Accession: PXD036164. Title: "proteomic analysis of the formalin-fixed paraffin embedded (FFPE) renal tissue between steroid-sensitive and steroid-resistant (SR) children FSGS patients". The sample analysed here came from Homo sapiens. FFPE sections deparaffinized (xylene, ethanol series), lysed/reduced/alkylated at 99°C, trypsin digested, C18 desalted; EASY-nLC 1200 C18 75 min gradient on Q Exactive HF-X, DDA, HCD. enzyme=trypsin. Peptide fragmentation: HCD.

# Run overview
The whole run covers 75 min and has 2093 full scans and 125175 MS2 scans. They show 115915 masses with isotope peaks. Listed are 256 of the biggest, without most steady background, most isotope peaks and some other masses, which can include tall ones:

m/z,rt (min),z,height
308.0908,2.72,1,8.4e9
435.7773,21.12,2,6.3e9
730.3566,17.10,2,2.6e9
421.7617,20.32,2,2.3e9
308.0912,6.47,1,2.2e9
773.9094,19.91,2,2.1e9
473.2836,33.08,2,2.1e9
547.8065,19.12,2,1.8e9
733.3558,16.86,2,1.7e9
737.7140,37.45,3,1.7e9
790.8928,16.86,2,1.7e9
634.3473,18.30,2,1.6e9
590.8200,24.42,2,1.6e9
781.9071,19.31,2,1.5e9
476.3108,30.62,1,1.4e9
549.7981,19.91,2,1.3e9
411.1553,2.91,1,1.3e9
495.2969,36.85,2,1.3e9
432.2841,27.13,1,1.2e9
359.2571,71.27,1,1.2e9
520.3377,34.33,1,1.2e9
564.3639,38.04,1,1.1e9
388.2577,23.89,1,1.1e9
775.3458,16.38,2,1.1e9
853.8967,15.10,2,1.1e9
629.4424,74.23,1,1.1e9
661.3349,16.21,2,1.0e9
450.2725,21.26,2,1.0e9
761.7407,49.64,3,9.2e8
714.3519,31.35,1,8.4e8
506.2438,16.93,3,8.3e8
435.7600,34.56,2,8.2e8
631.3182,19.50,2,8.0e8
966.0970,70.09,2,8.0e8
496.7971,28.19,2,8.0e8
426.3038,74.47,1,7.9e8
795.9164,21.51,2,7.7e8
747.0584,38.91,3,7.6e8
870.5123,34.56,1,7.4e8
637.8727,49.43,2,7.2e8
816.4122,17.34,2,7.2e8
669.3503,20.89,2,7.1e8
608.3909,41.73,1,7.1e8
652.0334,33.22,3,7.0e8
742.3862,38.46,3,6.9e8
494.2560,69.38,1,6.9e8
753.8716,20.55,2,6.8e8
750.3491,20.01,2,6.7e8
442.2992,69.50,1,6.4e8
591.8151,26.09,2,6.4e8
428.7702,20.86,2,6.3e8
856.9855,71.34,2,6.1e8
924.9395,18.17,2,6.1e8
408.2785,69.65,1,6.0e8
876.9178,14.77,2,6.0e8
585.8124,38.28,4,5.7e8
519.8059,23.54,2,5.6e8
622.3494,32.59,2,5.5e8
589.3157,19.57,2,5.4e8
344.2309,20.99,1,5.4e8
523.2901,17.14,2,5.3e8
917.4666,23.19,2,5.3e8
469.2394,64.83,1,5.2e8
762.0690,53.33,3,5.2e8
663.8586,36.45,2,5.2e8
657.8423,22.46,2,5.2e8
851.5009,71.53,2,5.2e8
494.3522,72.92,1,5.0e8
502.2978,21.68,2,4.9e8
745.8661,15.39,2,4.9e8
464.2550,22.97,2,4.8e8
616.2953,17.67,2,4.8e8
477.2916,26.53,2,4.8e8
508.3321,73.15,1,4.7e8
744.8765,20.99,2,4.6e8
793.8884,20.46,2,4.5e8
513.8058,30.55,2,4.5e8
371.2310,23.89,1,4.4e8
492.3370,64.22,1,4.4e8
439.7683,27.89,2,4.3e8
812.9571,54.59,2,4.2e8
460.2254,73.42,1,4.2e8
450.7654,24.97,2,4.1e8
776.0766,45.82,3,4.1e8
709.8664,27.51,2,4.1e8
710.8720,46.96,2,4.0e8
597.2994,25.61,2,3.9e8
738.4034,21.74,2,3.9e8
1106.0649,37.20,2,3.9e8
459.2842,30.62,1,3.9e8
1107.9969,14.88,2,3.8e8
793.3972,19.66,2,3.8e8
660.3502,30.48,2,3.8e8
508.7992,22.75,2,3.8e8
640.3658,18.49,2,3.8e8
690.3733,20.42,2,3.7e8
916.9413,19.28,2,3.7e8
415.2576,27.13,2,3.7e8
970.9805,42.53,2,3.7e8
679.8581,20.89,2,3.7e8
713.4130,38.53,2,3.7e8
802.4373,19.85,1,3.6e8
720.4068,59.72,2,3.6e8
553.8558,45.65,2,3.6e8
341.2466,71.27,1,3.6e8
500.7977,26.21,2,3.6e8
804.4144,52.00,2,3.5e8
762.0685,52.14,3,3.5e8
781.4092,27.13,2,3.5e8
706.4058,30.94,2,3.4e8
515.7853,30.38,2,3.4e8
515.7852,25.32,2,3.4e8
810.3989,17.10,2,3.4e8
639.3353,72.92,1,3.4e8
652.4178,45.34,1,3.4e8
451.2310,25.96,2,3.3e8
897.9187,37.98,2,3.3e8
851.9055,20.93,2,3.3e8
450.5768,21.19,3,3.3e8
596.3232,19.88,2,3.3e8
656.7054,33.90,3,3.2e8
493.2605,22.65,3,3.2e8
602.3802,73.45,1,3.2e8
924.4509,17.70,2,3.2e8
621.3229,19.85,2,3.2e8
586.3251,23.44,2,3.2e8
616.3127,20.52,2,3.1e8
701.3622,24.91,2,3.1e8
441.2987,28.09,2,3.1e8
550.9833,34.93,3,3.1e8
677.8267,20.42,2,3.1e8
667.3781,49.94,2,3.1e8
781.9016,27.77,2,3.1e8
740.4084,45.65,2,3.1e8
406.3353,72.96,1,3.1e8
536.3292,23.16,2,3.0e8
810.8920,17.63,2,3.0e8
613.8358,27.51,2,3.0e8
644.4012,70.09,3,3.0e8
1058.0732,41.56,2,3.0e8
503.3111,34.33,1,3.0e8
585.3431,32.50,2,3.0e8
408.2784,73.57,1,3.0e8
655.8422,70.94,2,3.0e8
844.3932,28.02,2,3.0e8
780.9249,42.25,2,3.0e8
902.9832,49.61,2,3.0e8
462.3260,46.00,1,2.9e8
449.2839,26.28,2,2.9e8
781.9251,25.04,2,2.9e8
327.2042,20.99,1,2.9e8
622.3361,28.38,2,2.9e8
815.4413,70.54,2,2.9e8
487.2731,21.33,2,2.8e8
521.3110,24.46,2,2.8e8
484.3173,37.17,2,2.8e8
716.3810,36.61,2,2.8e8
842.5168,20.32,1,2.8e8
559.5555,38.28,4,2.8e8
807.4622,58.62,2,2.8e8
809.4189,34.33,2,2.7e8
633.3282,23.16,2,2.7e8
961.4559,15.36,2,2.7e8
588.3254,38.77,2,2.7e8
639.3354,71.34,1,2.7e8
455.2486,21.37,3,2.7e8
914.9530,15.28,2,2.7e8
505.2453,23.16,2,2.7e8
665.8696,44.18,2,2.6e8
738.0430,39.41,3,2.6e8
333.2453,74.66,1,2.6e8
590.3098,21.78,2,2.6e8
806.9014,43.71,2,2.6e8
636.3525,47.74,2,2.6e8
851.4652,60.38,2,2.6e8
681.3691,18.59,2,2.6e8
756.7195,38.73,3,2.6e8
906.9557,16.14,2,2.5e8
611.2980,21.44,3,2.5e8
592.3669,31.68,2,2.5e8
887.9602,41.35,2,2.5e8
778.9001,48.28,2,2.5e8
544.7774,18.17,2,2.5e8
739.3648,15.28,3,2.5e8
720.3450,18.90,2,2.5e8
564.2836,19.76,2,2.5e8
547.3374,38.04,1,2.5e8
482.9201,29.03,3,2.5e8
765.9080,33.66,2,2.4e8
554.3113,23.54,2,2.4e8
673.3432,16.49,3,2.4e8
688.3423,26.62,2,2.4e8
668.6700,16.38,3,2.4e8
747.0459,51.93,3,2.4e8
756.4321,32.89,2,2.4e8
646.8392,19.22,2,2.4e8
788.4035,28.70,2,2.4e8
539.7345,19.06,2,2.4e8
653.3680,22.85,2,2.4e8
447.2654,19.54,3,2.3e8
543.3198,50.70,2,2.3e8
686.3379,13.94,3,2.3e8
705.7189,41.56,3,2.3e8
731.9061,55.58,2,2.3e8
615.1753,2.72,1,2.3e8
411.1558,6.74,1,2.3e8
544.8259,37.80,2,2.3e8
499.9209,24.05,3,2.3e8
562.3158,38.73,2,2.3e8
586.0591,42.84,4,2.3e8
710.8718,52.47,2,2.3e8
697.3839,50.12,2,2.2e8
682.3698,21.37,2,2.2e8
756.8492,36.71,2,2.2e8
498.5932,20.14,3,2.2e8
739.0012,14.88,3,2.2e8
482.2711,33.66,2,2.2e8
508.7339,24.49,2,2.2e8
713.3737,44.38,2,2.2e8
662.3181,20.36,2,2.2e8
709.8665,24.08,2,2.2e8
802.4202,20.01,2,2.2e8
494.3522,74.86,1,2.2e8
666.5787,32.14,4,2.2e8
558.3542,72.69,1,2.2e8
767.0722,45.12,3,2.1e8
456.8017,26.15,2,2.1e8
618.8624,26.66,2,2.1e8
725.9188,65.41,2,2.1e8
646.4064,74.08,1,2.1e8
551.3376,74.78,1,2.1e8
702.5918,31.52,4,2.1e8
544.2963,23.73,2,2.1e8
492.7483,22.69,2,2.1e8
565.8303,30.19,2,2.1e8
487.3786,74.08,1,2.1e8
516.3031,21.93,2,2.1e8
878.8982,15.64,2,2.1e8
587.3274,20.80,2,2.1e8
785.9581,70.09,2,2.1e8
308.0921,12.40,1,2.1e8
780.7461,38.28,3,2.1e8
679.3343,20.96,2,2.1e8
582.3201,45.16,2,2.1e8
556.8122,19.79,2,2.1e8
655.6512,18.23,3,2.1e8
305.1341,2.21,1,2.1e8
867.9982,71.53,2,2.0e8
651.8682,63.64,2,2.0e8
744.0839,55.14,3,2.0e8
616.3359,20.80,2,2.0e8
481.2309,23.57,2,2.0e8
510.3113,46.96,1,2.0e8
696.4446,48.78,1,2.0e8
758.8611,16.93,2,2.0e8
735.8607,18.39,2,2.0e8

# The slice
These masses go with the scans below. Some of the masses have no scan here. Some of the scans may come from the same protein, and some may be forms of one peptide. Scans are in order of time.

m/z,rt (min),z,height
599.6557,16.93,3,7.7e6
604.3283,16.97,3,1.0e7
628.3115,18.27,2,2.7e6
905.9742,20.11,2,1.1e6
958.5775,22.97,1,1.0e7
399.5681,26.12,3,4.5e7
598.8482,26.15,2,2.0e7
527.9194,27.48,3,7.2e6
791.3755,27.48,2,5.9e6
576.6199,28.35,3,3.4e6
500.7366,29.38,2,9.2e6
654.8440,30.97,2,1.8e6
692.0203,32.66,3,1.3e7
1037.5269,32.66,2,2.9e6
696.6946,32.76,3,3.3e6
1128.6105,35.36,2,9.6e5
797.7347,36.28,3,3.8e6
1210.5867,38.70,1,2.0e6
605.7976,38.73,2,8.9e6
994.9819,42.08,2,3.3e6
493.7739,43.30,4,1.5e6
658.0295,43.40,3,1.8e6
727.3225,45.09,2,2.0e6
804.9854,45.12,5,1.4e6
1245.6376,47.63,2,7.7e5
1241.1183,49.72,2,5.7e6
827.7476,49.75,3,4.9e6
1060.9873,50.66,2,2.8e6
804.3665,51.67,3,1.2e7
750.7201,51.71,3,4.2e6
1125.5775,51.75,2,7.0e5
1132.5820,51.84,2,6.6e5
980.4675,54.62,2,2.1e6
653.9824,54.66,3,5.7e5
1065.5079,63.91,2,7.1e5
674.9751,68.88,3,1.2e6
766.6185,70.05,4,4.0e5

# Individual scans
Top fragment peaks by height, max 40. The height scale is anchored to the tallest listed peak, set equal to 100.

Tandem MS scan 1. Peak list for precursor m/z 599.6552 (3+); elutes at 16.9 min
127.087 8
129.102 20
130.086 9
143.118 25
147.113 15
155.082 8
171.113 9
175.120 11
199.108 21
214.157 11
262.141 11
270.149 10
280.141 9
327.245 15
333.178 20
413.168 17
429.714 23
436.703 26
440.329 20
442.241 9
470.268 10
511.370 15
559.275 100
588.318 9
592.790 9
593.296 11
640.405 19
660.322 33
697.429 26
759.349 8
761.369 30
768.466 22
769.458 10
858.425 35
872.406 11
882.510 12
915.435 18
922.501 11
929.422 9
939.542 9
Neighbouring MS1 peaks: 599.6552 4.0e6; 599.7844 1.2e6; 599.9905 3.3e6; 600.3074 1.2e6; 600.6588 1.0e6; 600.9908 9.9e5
Peak identities: y1 147.113, y2 262.141, y3 333.178, y5 559.275, y5(2+) 280.141, y6 660.322, y7 761.369, y8 858.425, y8(2+) 429.714, y9 915.435, b2 214.157, b3 327.245, b4 440.329, b5 511.370, b6 640.405, b7 697.429, b8 768.466, b9 882.510, b10 939.542, b10(2+) 470.268, y1-H2O 129.102, y1-NH3 130.086, b10-NH3 922.501, int(GP-CO) 127.087, int(GP) 155.082, int(PT-CO) 171.113, int(PT) 199.108, int(PEAD) 413.168
Interpretation: AK(me)IIAEGANGPTTPEADK
ID confidence: 90%
Protein: Glutamate dehydrogenase 1, mitochondrial (GLUD1, P00367) (or a close relative)

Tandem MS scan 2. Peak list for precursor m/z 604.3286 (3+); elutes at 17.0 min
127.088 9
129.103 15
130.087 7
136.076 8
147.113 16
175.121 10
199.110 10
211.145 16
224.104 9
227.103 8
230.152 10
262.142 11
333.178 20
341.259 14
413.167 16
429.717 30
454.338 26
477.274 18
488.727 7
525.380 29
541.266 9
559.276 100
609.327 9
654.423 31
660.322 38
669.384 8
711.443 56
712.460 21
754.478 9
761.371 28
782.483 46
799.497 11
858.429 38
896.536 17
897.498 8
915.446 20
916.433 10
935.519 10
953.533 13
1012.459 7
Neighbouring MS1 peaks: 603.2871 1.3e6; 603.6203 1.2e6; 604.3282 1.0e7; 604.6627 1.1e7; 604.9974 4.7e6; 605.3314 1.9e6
Compared with scan 1, this peptide measures about 14.02 Da heavier. Recurring here: scan 1's y2, y3, y5, y6, y7, y8, y8(2+) and y9. Moved by the same mass: scan 1's b3 to 341.259, b4 to 454.338, b5 to 525.380, b6 to 654.423, b7 to 711.443.
Peak identities: y1 147.113, y2 262.142, y3 333.178, y5 559.276, y6 660.322, y7 761.371, y8 858.429, y8(2+) 429.717, y9 915.446, b3 341.259, b4 454.338, b5 525.380, b6 654.423, b7 711.443, b8 782.483, b9 896.536, b10 953.533, b10(2+) 477.274, y1-H2O 129.103, y1-NH3 130.087, y5-H2O 541.266, y10-NH3 1012.459, b2-NH3 211.145, b10-H2O 935.519, int(PT) 199.110, int(PE) 227.103, int(PEAD) 413.167
Interpretation: AK(me2)IIAEGANGPTTPEADK
ID confidence: 85%
Lower-ranked matches: other (15%)
Protein: Glutamate dehydrogenase 1, mitochondrial (GLUD1, P00367) (or a close relative)

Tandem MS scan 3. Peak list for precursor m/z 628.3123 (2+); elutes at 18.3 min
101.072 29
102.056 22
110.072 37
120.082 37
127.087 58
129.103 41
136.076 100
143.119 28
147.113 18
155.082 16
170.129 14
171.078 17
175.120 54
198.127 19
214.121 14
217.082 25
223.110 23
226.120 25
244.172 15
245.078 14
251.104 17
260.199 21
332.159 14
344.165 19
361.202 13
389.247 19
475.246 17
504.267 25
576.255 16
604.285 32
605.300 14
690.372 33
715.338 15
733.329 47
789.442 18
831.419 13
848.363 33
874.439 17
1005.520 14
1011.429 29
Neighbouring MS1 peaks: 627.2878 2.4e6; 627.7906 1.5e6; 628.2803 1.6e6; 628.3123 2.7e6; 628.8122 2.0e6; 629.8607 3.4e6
Peak identities: nothing assigned
Interpretation: unknown

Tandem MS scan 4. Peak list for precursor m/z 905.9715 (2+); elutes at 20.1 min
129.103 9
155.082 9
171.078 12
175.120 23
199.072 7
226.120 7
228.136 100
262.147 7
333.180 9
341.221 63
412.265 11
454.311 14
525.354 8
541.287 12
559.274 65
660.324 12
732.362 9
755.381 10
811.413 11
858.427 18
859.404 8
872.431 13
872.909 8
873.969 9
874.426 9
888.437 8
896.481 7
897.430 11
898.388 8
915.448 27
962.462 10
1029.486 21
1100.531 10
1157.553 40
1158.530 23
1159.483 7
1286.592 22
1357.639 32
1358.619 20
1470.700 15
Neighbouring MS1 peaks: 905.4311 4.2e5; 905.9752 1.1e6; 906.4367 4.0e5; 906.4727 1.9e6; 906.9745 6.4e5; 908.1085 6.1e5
Same neutral mass as scan 2, in a different charge state, but 3 min later. A modification may sit on another residue here, which would move the fragments between the two sites. Recurring here: that scan's y3, y5, y6, y8 and y9.
Peak identities: y3 333.180, y5 559.274, y6 660.324, y8 858.427, y9 915.448, y10 1029.486, y11 1100.531, y12 1157.553, y13 1286.592, y14 1357.639, b2 228.136, b3 341.221, b9 896.481, y1-H2O 129.103, y9-H2O 897.430, int(GP) 155.082
Interpretation: AK(fo)IIAEGANGPTTPEADK
ID confidence: 85%
Lower-ranked matches: (fo)-AKIIAEGANGPTTPEADK (5%)
These differ only in where the modification sits.
Protein: Glutamate dehydrogenase 1, mitochondrial (GLUD1, P00367) (or a close relative)

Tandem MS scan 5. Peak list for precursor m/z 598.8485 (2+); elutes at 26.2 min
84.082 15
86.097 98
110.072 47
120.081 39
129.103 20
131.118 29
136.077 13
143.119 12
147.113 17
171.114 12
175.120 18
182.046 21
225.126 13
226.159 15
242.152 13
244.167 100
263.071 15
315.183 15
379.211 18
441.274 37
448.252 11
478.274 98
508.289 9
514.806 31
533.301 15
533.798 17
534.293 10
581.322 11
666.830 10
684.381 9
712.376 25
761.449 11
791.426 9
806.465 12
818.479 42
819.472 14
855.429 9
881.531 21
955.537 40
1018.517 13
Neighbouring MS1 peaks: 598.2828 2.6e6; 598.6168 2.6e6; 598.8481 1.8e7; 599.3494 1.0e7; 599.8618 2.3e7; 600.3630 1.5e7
Peak identities: y1 147.113, y2 244.167, y4 448.252, y7 761.449, y8 818.479, y9 955.537, y9(2+) 478.274, b2 242.152, b3 379.211, b8 806.465, y1-H2O 129.103, y10-H2O(2+) 533.301, y10-NH3(2+) 533.798, b2-NH3 225.126, int(LG-CO) 143.119, int(LG) 171.114, immonium K-NH3 84.082, immonium L/I 86.097, immonium H 110.072, immonium F 120.081
Interpretation: LQHGSILGFPK
ID confidence: 99%
Protein: Glutamate dehydrogenase 1, mitochondrial (GLUD1, P00367) (or a close relative)

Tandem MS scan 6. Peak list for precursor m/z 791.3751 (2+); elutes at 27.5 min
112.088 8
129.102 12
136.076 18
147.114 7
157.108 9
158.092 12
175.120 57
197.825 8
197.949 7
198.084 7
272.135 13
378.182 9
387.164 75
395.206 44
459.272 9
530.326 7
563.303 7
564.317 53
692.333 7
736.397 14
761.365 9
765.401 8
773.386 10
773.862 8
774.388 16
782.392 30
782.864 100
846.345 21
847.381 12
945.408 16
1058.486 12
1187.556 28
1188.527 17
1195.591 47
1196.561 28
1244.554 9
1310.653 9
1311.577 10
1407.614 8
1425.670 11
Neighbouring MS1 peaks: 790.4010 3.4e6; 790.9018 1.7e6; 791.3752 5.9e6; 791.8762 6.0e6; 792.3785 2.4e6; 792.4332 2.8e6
Peak identities: y1 175.120, y3 395.206, y6 736.397, y10 1195.591, b2 272.135, b3 387.164, b7 846.345, b8 945.408, b9 1058.486, b10 1187.556, b11 1244.554, b12 1407.614, y1-H2O 157.108, y1-NH3 158.092, y3-NH3 378.182, p-NH3(2+) 782.864, immonium R-NH3 112.088, immonium Y 136.076
Interpretation: RDDGSWEVIEGYR
ID confidence: 99%
Protein: Glutamate dehydrogenase 1, mitochondrial (GLUD1, P00367) (or a close relative)

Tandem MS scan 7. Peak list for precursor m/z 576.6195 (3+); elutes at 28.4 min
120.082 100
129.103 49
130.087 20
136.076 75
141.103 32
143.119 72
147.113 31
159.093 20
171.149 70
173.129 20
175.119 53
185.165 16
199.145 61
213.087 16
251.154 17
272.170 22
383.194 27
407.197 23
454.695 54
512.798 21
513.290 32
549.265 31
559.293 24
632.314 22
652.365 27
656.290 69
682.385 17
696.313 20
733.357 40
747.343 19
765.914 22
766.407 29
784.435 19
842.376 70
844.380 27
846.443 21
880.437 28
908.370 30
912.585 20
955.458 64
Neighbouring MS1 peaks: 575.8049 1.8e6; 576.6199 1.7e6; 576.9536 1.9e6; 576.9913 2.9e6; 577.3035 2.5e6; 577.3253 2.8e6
Peak identities: y1 175.119, y5 549.265, y8 908.370, y8(2+) 454.695, b7 652.365, y8-CH4SO 844.380, a2 143.119
Interpretation: IGPGIDVPAPDM(ox)STGER
ID confidence: 65%
Lower-ranked matches: other (35%)
Protein: Glutamate dehydrogenase 1, mitochondrial (GLUD1, P00367), if the peptide is right

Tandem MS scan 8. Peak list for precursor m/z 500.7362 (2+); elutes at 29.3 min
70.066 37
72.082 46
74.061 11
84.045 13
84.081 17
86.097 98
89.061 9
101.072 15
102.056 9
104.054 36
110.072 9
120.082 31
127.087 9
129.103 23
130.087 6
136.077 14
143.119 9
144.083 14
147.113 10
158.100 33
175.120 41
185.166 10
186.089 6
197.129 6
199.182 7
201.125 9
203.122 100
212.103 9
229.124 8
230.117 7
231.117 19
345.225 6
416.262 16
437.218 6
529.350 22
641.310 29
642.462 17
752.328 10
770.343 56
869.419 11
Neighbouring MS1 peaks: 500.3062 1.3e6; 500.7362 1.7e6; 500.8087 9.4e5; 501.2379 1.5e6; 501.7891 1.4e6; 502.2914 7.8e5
Peak identities: y1 175.120, y3 437.218, y5 641.310, y6 770.343, y7 869.419, b2 231.117, y6-H2O 752.328, a2 203.122, immonium V 72.082, immonium E-H2O 84.045, immonium E 102.056, immonium M 104.054, immonium F 120.082
Interpretation: MVEGFFDR
ID confidence: 99%
Protein: Glutamate dehydrogenase 1, mitochondrial (GLUD1, P00367) (or a close relative)

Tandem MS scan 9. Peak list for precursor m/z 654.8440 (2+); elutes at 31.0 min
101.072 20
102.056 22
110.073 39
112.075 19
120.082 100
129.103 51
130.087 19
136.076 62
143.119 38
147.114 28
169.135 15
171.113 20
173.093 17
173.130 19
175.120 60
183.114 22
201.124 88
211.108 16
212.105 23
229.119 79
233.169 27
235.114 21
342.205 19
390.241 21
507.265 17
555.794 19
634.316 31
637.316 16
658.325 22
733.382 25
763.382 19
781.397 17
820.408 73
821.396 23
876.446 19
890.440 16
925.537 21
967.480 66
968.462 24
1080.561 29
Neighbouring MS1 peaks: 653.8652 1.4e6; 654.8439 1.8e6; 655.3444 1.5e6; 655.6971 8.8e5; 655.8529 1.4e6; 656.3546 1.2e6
Peak identities: y1 147.114, y4 390.241, y6 634.316, y7 733.382, y8 820.408, y9 967.480, y10 1080.561, b2 229.119, b3 342.205, y1-H2O 129.103, y1-NH3 130.087, b2-H2O 211.108, a1 102.056, a2 201.124, immonium F 120.082
Interpretation: EVIFSVEDGSVK
ID confidence: 99%
Protein: Echinoderm microtubule-associated protein-like 2 (EML2, O95834)

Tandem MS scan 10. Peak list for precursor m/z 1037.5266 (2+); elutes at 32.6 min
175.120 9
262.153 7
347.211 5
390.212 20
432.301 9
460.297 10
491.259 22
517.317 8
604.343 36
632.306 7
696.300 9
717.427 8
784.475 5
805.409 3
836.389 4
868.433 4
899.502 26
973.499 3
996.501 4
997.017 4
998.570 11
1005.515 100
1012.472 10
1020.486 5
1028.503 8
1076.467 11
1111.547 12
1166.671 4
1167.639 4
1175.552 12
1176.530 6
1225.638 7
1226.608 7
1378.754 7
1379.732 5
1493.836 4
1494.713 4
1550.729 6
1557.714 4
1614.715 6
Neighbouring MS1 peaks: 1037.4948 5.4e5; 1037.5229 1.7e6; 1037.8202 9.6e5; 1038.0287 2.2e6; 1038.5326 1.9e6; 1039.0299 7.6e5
Peak identities: y1 175.120, y6 696.300, y10 1076.467, y11 1175.552, y15 1557.714, y16 1614.715, b3 347.211, b4 460.297, b5 517.317, b8 784.475, b9 899.502, b10 998.570, b12 1166.671, b14 1378.754, y6-CH4SO 632.306, y10-CH4SO 1012.472, y11-CH4SO 1111.547, a4 432.301, p-H2O(2+) 1028.503
Interpretation: K(me)GFIGPGIDVPAPDM(ox)STGER
ID confidence: 40%
Lower-ranked matches: other (60%)
Protein: Glutamate dehydrogenase 1, mitochondrial (GLUD1, P00367), if the peptide is right

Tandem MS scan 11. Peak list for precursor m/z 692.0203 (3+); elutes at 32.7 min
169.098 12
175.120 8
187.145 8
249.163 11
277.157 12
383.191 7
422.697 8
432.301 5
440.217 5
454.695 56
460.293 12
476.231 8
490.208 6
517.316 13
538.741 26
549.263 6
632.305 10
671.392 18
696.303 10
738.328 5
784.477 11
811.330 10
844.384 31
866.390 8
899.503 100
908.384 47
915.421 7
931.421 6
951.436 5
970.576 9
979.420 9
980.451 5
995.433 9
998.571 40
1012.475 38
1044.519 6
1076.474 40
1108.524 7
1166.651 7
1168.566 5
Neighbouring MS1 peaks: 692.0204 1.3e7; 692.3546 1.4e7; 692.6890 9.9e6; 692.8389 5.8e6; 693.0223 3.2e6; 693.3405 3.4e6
Peak identities: y1 175.120, y5 549.263, y6 696.303, y7 811.330, y8 908.384, y8(2+) 454.695, y9 979.420, y10 1076.474, y10(2+) 538.741, b4 460.293, b5 517.316, b7 671.392, b8 784.477, b9 899.503, b10 998.571, y6-CH4SO 632.305, y8-CH4SO 844.384, y8-CH4SO(2+) 422.697, y9-CH4SO 915.421, y10-CH4SO 1012.475, a4 432.301, a10 970.576, int(PA) 169.098
Interpretation: K(me)GFIGPGIDVPAPDM(ox)STGER
ID confidence: 80%
Lower-ranked matches: other (20%)
Protein: Glutamate dehydrogenase 1, mitochondrial (GLUD1, P00367), if the peptide is right

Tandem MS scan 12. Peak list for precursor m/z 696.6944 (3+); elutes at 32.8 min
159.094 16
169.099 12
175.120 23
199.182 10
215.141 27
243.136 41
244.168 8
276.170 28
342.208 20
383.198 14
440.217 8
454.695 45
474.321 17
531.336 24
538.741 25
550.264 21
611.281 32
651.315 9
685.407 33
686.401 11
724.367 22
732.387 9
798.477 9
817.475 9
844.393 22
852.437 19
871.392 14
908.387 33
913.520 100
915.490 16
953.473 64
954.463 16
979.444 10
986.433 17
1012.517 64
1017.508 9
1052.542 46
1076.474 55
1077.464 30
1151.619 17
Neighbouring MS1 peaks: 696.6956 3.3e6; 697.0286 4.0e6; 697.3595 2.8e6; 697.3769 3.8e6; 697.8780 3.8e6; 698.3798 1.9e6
Peak identities: y1 175.120, y8 908.387, y8(2+) 454.695, y10 1076.474, y10(2+) 538.741, b5 531.336, b7 685.407, b9 913.520, int(PGID) 383.198
Interpretation: K(me2)GFIGPGIDVPAPDM(ox)STGER
ID confidence: 30%
Lower-ranked matches: other (70%)
Protein: Glutamate dehydrogenase 1, mitochondrial (GLUD1, P00367), if the peptide is right

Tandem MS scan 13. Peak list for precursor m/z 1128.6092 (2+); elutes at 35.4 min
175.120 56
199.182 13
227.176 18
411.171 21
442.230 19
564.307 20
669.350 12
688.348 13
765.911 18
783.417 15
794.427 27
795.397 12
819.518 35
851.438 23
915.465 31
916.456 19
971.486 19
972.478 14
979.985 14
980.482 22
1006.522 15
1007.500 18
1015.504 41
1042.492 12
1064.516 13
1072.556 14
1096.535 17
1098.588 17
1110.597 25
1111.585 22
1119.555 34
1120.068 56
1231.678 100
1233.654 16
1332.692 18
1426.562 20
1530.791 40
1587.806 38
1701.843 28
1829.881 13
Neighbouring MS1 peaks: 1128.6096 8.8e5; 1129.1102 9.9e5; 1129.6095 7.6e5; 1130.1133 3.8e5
Peak identities: y1 175.120, y4 564.307, y6 819.518, y10 1231.678, y11 1332.692, y13 1530.791, y13(2+) 765.911, y14 1587.806, y14(2+) 794.427, y15 1701.843, y15(2+) 851.438, y17(2+) 915.465, y18(2+) 979.985, y19(2+) 1015.504, b2 227.176, b7 669.350, y18-NH3(2+) 971.486, y19-H2O(2+) 1006.522, b11-H2O 1007.500, a2 199.182, p-NH3(2+) 1120.068, y18(2+) iso1 980.482
Interpretation: IIAEGANGPTTPEADK(me)IFLER
ID confidence: 50%
Lower-ranked matches: IIAEGANGPTTPE(me)ADKIFLER (20%); IIAEGANGPTTPEAD(me)KIFLER (15%); other (15%)
These differ only in where the modification sits.
Protein: Glutamate dehydrogenase 1, mitochondrial (GLUD1, P00367) (or a close relative)

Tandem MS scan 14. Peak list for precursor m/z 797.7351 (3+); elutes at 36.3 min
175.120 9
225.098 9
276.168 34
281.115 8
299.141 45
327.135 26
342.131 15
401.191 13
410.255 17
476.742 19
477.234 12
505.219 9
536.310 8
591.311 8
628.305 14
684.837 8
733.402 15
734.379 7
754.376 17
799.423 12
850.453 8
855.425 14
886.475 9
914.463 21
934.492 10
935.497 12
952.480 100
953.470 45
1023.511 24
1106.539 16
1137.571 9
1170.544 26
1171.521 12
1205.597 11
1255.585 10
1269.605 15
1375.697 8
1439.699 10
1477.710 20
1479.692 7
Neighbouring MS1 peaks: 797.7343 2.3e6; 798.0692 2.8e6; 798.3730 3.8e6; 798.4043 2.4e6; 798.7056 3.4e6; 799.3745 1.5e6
Peak identities: y1 175.120, y2 276.168, y5 591.311, y6 754.376, y7 855.425, y8 952.480, y8(2+) 476.742, y9 1023.511, y13 1477.710, b4 410.255, b7(2+) 401.191, b8 914.463, b11 1255.585, b11(2+) 628.305, b12(2+) 684.837, b13 1439.699, int(PDE) 342.131, int(PM(ox)M(ox)I) 505.219
Interpretation: GRPVPM(ox)M(ox)IPDELAPTYSLDTR
ID confidence: 99%
Protein: Echinoderm microtubule-associated protein-like 2 (EML2, O95834)

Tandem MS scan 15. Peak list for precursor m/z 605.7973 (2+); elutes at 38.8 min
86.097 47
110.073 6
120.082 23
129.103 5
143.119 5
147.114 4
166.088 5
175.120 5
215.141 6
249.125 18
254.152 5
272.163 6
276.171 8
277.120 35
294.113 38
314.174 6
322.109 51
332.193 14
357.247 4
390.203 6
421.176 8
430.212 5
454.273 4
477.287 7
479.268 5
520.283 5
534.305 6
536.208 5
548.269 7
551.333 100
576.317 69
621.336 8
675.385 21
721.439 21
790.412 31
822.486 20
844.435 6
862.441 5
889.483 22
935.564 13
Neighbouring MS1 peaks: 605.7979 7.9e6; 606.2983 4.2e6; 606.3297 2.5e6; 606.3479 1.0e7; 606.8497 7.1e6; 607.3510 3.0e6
Peak identities: y1 147.114, y4 332.193, y5 479.268, y6 576.317, y7 675.385, y8 790.412, y9 889.483, b3 322.109, b4 421.176, b5 536.208, y1-H2O 129.103, a3 294.113, int(VVD) 314.174, int(PFGGA) 430.212, immonium F 120.082
Interpretation: C(triox)AVVDVPFGGAK
ID confidence: 85%
Lower-ranked matches: other (15%)
Protein: Glutamate dehydrogenase 1, mitochondrial (GLUD1, P00367) (or a close relative)

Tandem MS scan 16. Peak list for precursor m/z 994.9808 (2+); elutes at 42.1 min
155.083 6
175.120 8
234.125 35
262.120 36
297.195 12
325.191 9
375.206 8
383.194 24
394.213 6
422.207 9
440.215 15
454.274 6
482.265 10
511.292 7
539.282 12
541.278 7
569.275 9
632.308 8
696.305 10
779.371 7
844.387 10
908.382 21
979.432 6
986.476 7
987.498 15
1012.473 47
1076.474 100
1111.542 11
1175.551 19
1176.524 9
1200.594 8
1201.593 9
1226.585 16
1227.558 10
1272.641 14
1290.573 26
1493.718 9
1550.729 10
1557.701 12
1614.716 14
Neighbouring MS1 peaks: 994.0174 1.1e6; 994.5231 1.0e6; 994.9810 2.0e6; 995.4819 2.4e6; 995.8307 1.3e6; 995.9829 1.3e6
Peak identities: y1 175.120, y6 696.305, y8 908.382, y9 979.432, y10 1076.474, y11 1175.551, y12 1290.573, y15(2+) 779.371, b2 262.120, b3 375.206, y6-CH4SO 632.308, y8-CH4SO 844.387, y10-CH4SO 1012.473, y11-CH4SO 1111.542, a2 234.125, p-NH3(2+) 986.476, int(GP) 155.083, int(IGPG) 325.191, int(PGID) 383.194, int(PGIDV) 482.265
Interpretation: (cam)-GFIGPGIDVPAPDM(ox)STGER
ID confidence: 70%
Lower-ranked matches: other (30%)
Protein: Glutamate dehydrogenase 1, mitochondrial (GLUD1, P00367), if the peptide is right

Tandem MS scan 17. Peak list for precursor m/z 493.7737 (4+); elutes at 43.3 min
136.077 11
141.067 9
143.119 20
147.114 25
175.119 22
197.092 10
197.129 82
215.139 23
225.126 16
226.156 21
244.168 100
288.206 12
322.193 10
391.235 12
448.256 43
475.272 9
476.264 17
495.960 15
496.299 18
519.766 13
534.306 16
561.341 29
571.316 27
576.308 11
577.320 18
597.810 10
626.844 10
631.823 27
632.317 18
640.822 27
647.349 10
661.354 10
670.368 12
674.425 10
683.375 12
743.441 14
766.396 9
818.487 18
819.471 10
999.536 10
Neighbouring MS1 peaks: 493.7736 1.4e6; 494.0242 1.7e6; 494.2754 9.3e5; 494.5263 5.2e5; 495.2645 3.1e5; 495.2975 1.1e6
Compared with scan 5, this peptide measures about 775.38 Da heavier. Shared peaks include that scan's y1, y2, y4 and y8.
Peak identities: y1 147.114, y2 244.168, y3 391.235, y4 448.256, y5 561.341, y6 674.425, y8 818.487, y13(2+) 743.441, y13(3+) 495.960, y14(3+) 534.306, y15(3+) 577.320, y2-H2O 226.156, b2-H2O 225.126, b8-H2O 999.536, b11-H2O(2+) 640.822, a2 215.139, y13(3+) iso1 496.299
Interpretation: ELEDFK(me)LQHGSILGFPK
ID confidence: 70%
Lower-ranked matches: ELE(me)DFKLQHGSILGFPK (10%); ELED(me)FKLQHGSILGFPK (5%); other (15%)
These differ only in where the modification sits.
Protein: Glutamate dehydrogenase 1, mitochondrial (GLUD1, P00367) (or a close relative)

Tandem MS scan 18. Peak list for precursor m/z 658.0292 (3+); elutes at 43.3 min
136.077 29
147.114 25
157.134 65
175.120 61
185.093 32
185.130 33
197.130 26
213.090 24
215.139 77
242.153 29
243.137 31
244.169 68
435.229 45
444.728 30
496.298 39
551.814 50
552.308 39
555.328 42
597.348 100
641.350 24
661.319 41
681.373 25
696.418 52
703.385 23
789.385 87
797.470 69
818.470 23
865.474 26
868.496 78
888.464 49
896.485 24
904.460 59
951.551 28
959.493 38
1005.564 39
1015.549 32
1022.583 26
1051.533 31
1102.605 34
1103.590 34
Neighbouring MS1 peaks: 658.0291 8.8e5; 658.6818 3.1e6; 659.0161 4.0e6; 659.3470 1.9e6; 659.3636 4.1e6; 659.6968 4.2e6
Peak identities: y1 147.114, y2 244.169, y8 818.470, y15(2+) 865.474, b2 243.137, a2 215.139
Interpretation: ELEDFK(me)LQHGSILGFPK
ID confidence: 20%
Lower-ranked matches: ELE(me)DFKLQHGSILGFPK (5%); ELED(me)FKLQHGSILGFPK (5%); other (70%)
These differ only in where the modification sits.
Protein: Glutamate dehydrogenase 1, mitochondrial (GLUD1, P00367) (or a close relative), if the peptide is right

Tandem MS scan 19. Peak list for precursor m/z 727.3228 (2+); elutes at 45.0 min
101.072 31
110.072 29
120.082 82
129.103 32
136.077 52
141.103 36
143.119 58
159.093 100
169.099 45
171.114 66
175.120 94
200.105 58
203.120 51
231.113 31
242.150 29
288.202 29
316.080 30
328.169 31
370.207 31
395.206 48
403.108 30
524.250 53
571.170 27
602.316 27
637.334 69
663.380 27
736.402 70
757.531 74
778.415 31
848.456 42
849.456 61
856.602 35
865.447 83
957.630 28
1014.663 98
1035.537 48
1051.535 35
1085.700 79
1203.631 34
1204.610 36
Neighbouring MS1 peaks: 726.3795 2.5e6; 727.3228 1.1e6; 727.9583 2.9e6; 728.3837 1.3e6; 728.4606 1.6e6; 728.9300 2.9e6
Compared with scan 6, the neutral mass is about 128.10 Da lighter. Shared peaks include scan 6's y1, y3 and y6.
Peak identities: y1 175.120, y3 395.206, y4 524.250, y5 637.334, y6 736.402, y7 865.447, y8 1051.535, b3 316.080, b4 403.108, immonium Y 136.077, immonium W 159.093
Interpretation: (fo)-DDGSWEVIEGYR
ID confidence: 80%
Lower-ranked matches: other (20%)
Protein: Glutamate dehydrogenase 1, mitochondrial (GLUD1, P00367) (or a close relative), if the peptide is right

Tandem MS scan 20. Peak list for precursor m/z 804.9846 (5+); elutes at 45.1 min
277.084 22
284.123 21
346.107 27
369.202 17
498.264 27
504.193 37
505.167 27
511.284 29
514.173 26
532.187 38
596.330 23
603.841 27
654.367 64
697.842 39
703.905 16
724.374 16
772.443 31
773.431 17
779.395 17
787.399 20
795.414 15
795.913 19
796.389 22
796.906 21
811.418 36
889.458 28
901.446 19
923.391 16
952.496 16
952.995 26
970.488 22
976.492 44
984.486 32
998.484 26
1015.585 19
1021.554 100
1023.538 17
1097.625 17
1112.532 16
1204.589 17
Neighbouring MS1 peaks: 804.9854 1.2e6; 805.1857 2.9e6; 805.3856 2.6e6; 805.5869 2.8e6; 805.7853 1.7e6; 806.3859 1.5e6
Peak identities: y3 369.202, y6 596.330, y7 724.374, y8 811.418, y10 1021.554, y10(2+) 511.284, y12(2+) 603.841, y13(2+) 654.367, y14(2+) 703.905, y15(2+) 779.395, b2 277.084, y20-H2O(2+) 1023.538, b3-H2O 346.107, b4-H2O 532.187
Interpretation: EM(ox)SWIADTYASTIGHYDINAHAC(triox)VTGKPISQGGIHGR
ID confidence: 35%
Lower-ranked matches: other (65%)
Protein: Glutamate dehydrogenase 1, mitochondrial (GLUD1, P00367) (or a close relative), if the peptide is right

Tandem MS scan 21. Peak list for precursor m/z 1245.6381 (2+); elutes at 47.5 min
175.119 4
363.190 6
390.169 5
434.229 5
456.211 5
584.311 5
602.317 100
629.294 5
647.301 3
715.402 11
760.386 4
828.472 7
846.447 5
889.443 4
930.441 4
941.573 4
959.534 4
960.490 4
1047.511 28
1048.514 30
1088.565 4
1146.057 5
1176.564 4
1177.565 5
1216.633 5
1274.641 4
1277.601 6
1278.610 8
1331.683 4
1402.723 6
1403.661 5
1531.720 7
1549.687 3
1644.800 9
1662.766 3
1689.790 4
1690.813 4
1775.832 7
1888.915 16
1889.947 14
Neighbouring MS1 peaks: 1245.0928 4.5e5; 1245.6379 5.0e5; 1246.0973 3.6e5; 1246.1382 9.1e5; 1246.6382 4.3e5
Peak identities: y3 363.190, y4 434.229, y6 602.317, y7 715.402, y8 828.472, y9 941.573, y11 1216.633, y14 1531.720, y15 1644.800, y21(2+) 1146.057, b8 846.447, b9 959.534, b10 1088.565, b12 1274.641, b14 1549.687, b15 1662.766, b16 1775.832, b17 1888.915, y6-H2O 584.311, b6-NH3 629.294, int(PYE) 390.169, int(PAASE) 456.211, int(PYEGSI) 647.301
Interpretation: AKPYEGSILEADC(cam)DILIPAASEK
ID confidence: 99%
Protein: Glutamate dehydrogenase 1, mitochondrial (GLUD1, P00367)

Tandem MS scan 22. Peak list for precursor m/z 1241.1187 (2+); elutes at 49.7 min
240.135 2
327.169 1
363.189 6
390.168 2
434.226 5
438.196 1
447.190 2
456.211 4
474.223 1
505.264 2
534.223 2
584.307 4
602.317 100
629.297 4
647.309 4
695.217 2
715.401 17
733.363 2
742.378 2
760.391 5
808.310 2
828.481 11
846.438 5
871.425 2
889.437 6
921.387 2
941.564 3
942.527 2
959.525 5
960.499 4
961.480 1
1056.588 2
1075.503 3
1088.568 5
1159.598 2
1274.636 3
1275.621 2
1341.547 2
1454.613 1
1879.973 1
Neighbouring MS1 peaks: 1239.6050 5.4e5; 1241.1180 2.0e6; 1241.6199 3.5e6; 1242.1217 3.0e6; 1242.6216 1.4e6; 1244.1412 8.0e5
Against scan 21, the neutral mass is about 9.04 Da lighter. Shared peaks include scan 21's b10, b12, y3, y4, y6, y7, y8 and y9.
Peak identities: y3 363.189, y4 434.226, y5 505.264, y6 602.317, y7 715.401, y8 828.481, y9 941.564, y10 1056.588, b8 846.438, b9 959.525, b10 1088.568, b11 1159.598, b12 1274.636, y6-H2O 584.307, b6-NH3 629.297, int(PAA) 240.135, int(PAAS) 327.169, int(PYE) 390.168, int(PYEG) 447.190, int(PAASE) 456.211, int(PYEGS) 534.223, int(PYEGSI) 647.309
Interpretation: AKPYEGSILEADC(triox)DILIPAASEK
ID confidence: 90%
Protein: Glutamate dehydrogenase 1, mitochondrial (GLUD1, P00367)

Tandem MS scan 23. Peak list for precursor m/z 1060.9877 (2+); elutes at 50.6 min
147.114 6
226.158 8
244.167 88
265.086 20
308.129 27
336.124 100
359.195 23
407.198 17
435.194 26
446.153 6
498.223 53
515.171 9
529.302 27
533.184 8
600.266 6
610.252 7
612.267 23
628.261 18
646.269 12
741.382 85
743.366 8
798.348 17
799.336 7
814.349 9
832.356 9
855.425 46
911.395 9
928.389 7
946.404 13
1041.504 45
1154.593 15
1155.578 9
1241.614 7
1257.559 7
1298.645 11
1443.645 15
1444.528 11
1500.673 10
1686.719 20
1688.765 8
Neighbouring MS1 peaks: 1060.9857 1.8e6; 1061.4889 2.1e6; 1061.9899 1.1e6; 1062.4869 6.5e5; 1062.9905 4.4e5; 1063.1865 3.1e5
Peak identities: y1 147.114, y2 244.167, y3 359.195, y5 529.302, y7 741.382, y8 855.425, y9 1041.504, y10 1154.593, y11 1241.614, y12 1298.645, b2 265.086, b3 336.124, b4 435.194, y2-H2O 226.158, a3 308.129, a4 407.198, int(PDGID) 498.223
Interpretation: C(triox)IAVGESDGSIWNPDGIDPK
ID confidence: 85%
Lower-ranked matches: other (15%)
Protein: Glutamate dehydrogenase 1, mitochondrial (GLUD1, P00367) (or a close relative)

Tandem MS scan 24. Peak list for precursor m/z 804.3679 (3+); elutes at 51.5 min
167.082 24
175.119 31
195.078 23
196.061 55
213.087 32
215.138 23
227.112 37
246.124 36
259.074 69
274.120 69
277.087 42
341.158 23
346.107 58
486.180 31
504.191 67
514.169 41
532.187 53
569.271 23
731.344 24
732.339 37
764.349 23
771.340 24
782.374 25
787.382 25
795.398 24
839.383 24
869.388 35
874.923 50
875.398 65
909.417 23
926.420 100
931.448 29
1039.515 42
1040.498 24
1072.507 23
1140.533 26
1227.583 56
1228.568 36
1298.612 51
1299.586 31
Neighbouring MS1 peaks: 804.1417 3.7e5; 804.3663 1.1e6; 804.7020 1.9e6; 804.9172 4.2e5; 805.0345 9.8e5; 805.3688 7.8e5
Peak identities: y2 227.112, y3 341.158, y5 569.271, y6 732.339, y7 869.388, y8 926.420, y9 1039.515, y10 1140.533, y11 1227.583, y12 1298.612, y13(2+) 731.344, y15(2+) 839.383, y17(2+) 931.448, b2 277.087, b2-CH4SO 213.087, b2-H2O 259.074, b3-H2O 346.107, b4-H2O 532.187, int(TI) 215.138, int(SW-CO) 246.124, int(SW) 274.120
Interpretation: EM(ox)SWIADTYASTIGHYDINAH
ID confidence: 99%
Protein: Glutamate dehydrogenase 1, mitochondrial (GLUD1, P00367) (or a close relative)

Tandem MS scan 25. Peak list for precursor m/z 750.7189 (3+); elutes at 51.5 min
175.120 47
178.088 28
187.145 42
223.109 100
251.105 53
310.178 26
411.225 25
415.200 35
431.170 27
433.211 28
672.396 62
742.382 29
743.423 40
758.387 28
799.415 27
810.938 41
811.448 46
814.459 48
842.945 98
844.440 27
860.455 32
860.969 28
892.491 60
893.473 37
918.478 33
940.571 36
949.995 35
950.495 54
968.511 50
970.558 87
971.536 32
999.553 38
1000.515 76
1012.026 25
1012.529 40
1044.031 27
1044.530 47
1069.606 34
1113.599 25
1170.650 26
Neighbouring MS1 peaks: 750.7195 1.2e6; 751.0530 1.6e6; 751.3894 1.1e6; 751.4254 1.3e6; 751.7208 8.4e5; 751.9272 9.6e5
Peak identities: y2 310.178, y3 411.225, y6 758.387, y14(2+) 799.415, y15(2+) 842.945, y16(2+) 892.491, y17(2+) 949.995, y18(2+) 1000.515, y19(2+) 1044.031, b2 251.105, a2 223.109, y17(2+) iso1 950.495, y19(2+) iso1 1044.530
Interpretation: YSTDVSVDEVK(me)ALASLM(ox)TYK
ID confidence: 20%
Lower-ranked matches: YSTDVSVDE(me)VKALASLM(ox)TYK (10%); YSTDVSVD(me)EVKALASLM(ox)TYK (5%); other (65%)
These differ only in where the modification sits.
Protein: Glutamate dehydrogenase 1, mitochondrial (GLUD1, P00367) (or a close relative), if the peptide is right

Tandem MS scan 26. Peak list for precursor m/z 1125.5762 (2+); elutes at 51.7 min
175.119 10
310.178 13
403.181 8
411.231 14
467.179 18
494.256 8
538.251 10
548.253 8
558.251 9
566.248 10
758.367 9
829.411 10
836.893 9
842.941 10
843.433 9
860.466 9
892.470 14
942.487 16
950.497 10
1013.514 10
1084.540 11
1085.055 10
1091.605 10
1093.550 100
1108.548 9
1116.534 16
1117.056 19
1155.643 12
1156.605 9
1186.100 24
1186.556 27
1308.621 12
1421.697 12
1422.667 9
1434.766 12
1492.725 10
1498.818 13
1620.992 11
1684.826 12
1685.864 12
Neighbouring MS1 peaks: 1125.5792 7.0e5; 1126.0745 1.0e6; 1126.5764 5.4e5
Peak identities: y2 310.178, y3 411.231, y4 558.251, y6 758.367, y7 829.411, y8 942.487, y9 1013.514, y10 1155.643, y15(2+) 842.941, y16(2+) 892.470, b4 467.179, b5 566.248, b12 1308.621, b13 1421.697, b14 1492.725, y4-CH4SO 494.256, y13-CH4SO 1434.766, a5 538.251, p-CH4SO(2+) 1093.550, p-H2O(2+) 1116.534, p-NH3(2+) 1117.056, int(STDV) 403.181
Interpretation: YSTDVSVDEVK(me)ALASLM(ox)TYK
ID confidence: 85%
Lower-ranked matches: other (15%)
Protein: Glutamate dehydrogenase 1, mitochondrial (GLUD1, P00367) (or a close relative)

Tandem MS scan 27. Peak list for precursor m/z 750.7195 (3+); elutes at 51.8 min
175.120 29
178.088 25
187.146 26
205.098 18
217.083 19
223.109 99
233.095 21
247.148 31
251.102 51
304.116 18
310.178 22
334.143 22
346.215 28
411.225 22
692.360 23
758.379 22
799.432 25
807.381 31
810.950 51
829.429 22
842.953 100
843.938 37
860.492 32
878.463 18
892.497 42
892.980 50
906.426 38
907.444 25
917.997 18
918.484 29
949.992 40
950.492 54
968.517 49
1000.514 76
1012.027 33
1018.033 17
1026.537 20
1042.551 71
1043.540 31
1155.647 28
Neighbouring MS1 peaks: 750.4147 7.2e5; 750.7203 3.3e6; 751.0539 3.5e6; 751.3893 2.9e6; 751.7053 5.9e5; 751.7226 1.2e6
The same neutral mass as scan 26, at another charge and at about the same time. The peaks in common include that scan's y2, y3, y6, y7, y10 and y15(2+).
Peak identities: y2 310.178, y3 411.225, y6 758.379, y7 829.429, y10 1155.647, y14(2+) 799.432, y15(2+) 842.953, y16(2+) 892.497, y17(2+) 949.992, y18(2+) 1000.514, b2 251.102, y15-CH4SO(2+) 810.950, y17-CH4SO(2+) 917.997, y18-CH4SO(2+) 968.517, b2-H2O 233.095, b3-H2O 334.143, a2 223.109, int(TD) 217.083, int(STD) 304.116, y17(2+) iso1 950.492
Interpretation: YSTDVSVDEVK(me)ALASLM(ox)TYK
ID confidence: 85%
Lower-ranked matches: other (15%)
Protein: Glutamate dehydrogenase 1, mitochondrial (GLUD1, P00367) (or a close relative)

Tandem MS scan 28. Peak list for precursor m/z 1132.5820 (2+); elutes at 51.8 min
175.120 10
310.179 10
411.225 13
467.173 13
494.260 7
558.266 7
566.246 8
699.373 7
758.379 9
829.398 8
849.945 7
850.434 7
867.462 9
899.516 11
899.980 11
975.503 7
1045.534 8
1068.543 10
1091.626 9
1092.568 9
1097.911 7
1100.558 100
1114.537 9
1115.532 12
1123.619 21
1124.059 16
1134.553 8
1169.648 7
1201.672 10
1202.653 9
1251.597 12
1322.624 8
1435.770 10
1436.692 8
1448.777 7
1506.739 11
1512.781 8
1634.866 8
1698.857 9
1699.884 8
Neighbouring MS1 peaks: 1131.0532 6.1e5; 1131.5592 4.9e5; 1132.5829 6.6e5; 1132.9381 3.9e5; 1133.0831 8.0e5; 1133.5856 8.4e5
Compared with scan 26, this peptide measures about 14.01 Da heavier. Recurring here: scan 26's b4, b5, y2, y3, y6 and y7. Moved by the same mass, divided by the ion's charge: that scan's b12 to 1322.624, b14 to 1506.739, y10 to 1169.648, y15(2+) to 849.945.
Peak identities: y2 310.179, y3 411.225, y4 558.266, y6 758.379, y7 829.398, y10 1169.648, y12(2+) 699.373, y13 1512.781, y15 1698.857, y15(2+) 849.945, b4 467.173, b5 566.246, b11 1251.597, b12 1322.624, b14 1506.739, y4-CH4SO 494.260, y13-CH4SO 1448.777, p-CH4SO(2+) 1100.558, p-NH3(2+) 1124.059
Interpretation: YSTDVSVDEVK(me2)ALASLM(ox)TYK
ID confidence: 90%
Protein: Glutamate dehydrogenase 1, mitochondrial (GLUD1, P00367) (or a close relative)

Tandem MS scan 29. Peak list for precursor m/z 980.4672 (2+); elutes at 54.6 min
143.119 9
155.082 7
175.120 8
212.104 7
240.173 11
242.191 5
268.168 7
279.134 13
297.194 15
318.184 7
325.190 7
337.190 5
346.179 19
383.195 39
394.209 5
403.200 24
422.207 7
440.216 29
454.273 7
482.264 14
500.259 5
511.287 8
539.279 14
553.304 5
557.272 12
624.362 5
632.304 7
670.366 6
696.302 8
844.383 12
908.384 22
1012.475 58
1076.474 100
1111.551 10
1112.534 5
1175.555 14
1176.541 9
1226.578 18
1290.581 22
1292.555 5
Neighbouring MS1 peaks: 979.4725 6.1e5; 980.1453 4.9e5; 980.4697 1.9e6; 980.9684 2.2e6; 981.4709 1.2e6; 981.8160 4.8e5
Peak identities: y1 175.120, y6 696.302, y8 908.384, y10 1076.474, y11 1175.555, y12 1290.581, b3 346.179, b4 403.200, b5 500.259, b6 557.272, b7 670.366, y6-CH4SO 632.304, y8-CH4SO 844.383, y10-CH4SO 1012.475, y11-CH4SO 1111.551, y12-CH4SO 1226.578, a3 318.184, int(GP) 155.082, int(GPG) 212.104, int(IGP) 268.168, int(IGPG) 325.190, int(PGID) 383.195, int(PGIDV) 482.264
Interpretation: (fo)-GFIGPGIDVPAPDM(ox)STGER
ID confidence: 90%
Protein: Glutamate dehydrogenase 1, mitochondrial (GLUD1, P00367)

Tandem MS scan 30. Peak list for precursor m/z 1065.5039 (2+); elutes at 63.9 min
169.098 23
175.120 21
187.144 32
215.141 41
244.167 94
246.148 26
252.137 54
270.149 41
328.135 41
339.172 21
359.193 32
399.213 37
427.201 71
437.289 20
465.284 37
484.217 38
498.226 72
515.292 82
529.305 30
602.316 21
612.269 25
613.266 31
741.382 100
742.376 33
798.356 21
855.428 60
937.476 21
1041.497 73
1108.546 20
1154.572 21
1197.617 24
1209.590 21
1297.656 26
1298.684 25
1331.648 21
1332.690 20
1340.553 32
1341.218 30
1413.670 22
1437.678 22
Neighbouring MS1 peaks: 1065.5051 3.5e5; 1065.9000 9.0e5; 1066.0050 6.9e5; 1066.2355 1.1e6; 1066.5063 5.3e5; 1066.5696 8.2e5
Against scan 23, the neutral mass is about 9.03 Da heavier. Shared peaks include that scan's y2, y3, y5, y7, y8, y9 and y10.
Peak identities: y2 244.167, y3 359.193, y5 529.305, y7 741.382, y8 855.428, y9 1041.497, y10 1154.572, y13 1413.670, int(PDGID) 498.226
Interpretation: C(cam)IAVGESDGSIWNPDGIDPK
ID confidence: 90%
Protein: Glutamate dehydrogenase 1, mitochondrial (GLUD1, P00367) (or a close relative)

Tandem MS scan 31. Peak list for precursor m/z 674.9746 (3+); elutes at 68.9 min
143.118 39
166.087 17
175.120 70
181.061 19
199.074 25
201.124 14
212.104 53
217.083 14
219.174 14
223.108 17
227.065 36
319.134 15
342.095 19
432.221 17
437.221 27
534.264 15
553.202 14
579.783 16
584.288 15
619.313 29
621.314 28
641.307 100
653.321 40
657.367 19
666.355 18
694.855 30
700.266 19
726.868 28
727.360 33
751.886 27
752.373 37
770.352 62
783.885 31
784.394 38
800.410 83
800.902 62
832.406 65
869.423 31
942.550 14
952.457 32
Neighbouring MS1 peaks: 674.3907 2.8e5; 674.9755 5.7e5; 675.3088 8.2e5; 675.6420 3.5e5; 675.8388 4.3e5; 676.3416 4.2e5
Against scan 8, this peptide measures about 1022.44 Da heavier. The peaks in common include scan 8's y1, y3, y5, y6 and y7.
Peak identities: y1 175.120, y3 437.221, y4 584.288, y5 641.307, y6 770.352, y7 869.423, y9(2+) 579.783, y10(2+) 653.321, y11(2+) 726.868, y12(2+) 783.885, y13(2+) 832.406, y8-CH4SO 952.457, y11-CH4SO(2+) 694.855, y13-CH4SO(2+) 800.410, b2-H2O 227.065, b3-H2O 342.095, b6-H2O 700.266, a2 217.083, int(PN) 212.104
Interpretation: EDDPNFFK(me)M(ox)VEGFFDR
ID confidence: 90%
Protein: Glutamate dehydrogenase 1, mitochondrial (GLUD1, P00367) (or a close relative)

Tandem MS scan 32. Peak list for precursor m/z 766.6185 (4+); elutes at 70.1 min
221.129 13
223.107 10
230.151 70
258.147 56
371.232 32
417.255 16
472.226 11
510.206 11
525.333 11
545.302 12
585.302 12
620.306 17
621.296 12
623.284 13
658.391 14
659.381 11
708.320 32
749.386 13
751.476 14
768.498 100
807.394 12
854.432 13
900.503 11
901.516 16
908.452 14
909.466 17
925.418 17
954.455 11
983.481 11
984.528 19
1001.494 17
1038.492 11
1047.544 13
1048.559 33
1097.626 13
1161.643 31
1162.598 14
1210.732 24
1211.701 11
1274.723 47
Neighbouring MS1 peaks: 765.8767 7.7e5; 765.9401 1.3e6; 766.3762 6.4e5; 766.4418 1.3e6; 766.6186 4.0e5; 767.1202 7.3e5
Peak identities: y6 620.306, y9 925.418, y10 1038.492, b8 854.432, b9 1001.494, b9-H2O 983.481
Interpretation: GVFHGIENFINEASYM(ox)SILGM(ox)TPGFGDK
ID confidence: 60%
Lower-ranked matches: other (40%)
Protein: Glutamate dehydrogenase 1, mitochondrial (GLUD1, P00367), if the peptide is right

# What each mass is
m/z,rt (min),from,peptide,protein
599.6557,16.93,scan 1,AK(me)IIAEGANGPTTPEADK,GLUD1 (or a close relative)
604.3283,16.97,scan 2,AK(me2)IIAEGANGPTTPEADK,GLUD1 (or a close relative)
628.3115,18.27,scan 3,unlabelled,-
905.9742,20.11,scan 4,AK(fo)IIAEGANGPTTPEADK (site uncertain),GLUD1 (or a close relative)
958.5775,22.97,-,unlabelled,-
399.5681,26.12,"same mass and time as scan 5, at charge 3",LQHGSILGFPK,GLUD1 (or a close relative)
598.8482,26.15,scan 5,LQHGSILGFPK,GLUD1 (or a close relative)
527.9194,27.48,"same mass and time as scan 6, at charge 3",RDDGSWEVIEGYR,GLUD1 (or a close relative)
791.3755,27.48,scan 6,RDDGSWEVIEGYR,GLUD1 (or a close relative)
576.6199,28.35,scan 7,IGPGIDVPAPDM(ox)STGER (uncertain),"GLUD1, if the peptide is right"
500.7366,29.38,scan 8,MVEGFFDR,GLUD1 (or a close relative)
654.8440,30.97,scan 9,EVIFSVEDGSVK,EML2
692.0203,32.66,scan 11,K(me)GFIGPGIDVPAPDM(ox)STGER (uncertain),"GLUD1, if the peptide is right"
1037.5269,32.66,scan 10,K(me)GFIGPGIDVPAPDM(ox)STGER (only a guess),"GLUD1, if the peptide is right"
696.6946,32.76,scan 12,K(me2)GFIGPGIDVPAPDM(ox)STGER (only a guess),"GLUD1, if the peptide is right"
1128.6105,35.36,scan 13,IIAEGANGPTTPEADK(me)IFLER (site uncertain),GLUD1 (or a close relative)
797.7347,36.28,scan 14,GRPVPM(ox)M(ox)IPDELAPTYSLDTR,EML2
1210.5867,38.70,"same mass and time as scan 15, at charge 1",C(triox)AVVDVPFGGAK,GLUD1 (or a close relative)
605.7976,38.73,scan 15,C(triox)AVVDVPFGGAK,GLUD1 (or a close relative)
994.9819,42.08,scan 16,(cam)-GFIGPGIDVPAPDM(ox)STGER (uncertain),"GLUD1, if the peptide is right"
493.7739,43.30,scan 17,ELEDFK(me)LQHGSILGFPK (site uncertain),GLUD1 (or a close relative)
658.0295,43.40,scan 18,ELEDFK(me)LQHGSILGFPK (only a guess),"GLUD1 (or a close relative), if the peptide is right"
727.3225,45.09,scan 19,(fo)-DDGSWEVIEGYR (uncertain),"GLUD1 (or a close relative), if the peptide is right"
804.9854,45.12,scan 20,EM(ox)SWIADTYASTIGHYDINAHAC(triox)VTGKPISQGGIHGR (only a guess),"GLUD1 (or a close relative), if the peptide is right"
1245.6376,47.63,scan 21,AKPYEGSILEADC(cam)DILIPAASEK,GLUD1
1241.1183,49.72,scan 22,AKPYEGSILEADC(triox)DILIPAASEK,GLUD1
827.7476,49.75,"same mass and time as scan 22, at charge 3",AKPYEGSILEADC(triox)DILIPAASEK,GLUD1
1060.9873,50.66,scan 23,C(triox)IAVGESDGSIWNPDGIDPK,GLUD1 (or a close relative)
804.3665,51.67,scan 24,EM(ox)SWIADTYASTIGHYDINAH,GLUD1 (or a close relative)
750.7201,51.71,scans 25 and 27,YSTDVSVDEVK(me)ALASLM(ox)TYK,GLUD1 (or a close relative)
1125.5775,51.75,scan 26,YSTDVSVDEVK(me)ALASLM(ox)TYK,GLUD1 (or a close relative)
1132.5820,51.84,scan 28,YSTDVSVDEVK(me2)ALASLM(ox)TYK,GLUD1 (or a close relative)
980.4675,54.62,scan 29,(fo)-GFIGPGIDVPAPDM(ox)STGER,GLUD1
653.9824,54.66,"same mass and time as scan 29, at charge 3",(fo)-GFIGPGIDVPAPDM(ox)STGER,GLUD1
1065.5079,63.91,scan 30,C(cam)IAVGESDGSIWNPDGIDPK,GLUD1 (or a close relative)
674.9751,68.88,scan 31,EDDPNFFK(me)M(ox)VEGFFDR,GLUD1 (or a close relative)
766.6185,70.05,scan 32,GVFHGIENFINEASYM(ox)SILGM(ox)TPGFGDK (uncertain),"GLUD1, if the peptide is right"

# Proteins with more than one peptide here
- Scans 1, 2, 4, 5, 6, 8, 13, 15, 17, 21, 22, 23, 24, 26, 27, 28, 29, 30 and 31: 13 peptides of Glutamate dehydrogenase 1, mitochondrial (GLUD1, P00367). These scans cover residues 61-76, 124-136, 152-183, 213-252, 327-386 and 398-420 of its 558 residues. 11 of the peptides could also come from a close relative. Scans 7, 10, 11, 12, 16, 18, 19, 20, 25 and 32 may belong here too.
- Scans 9 and 14: 2 peptides of Echinoderm microtubule-associated protein-like 2 (EML2, O95834). These scans cover residues 11-22 and 27-47 of its 649 residues.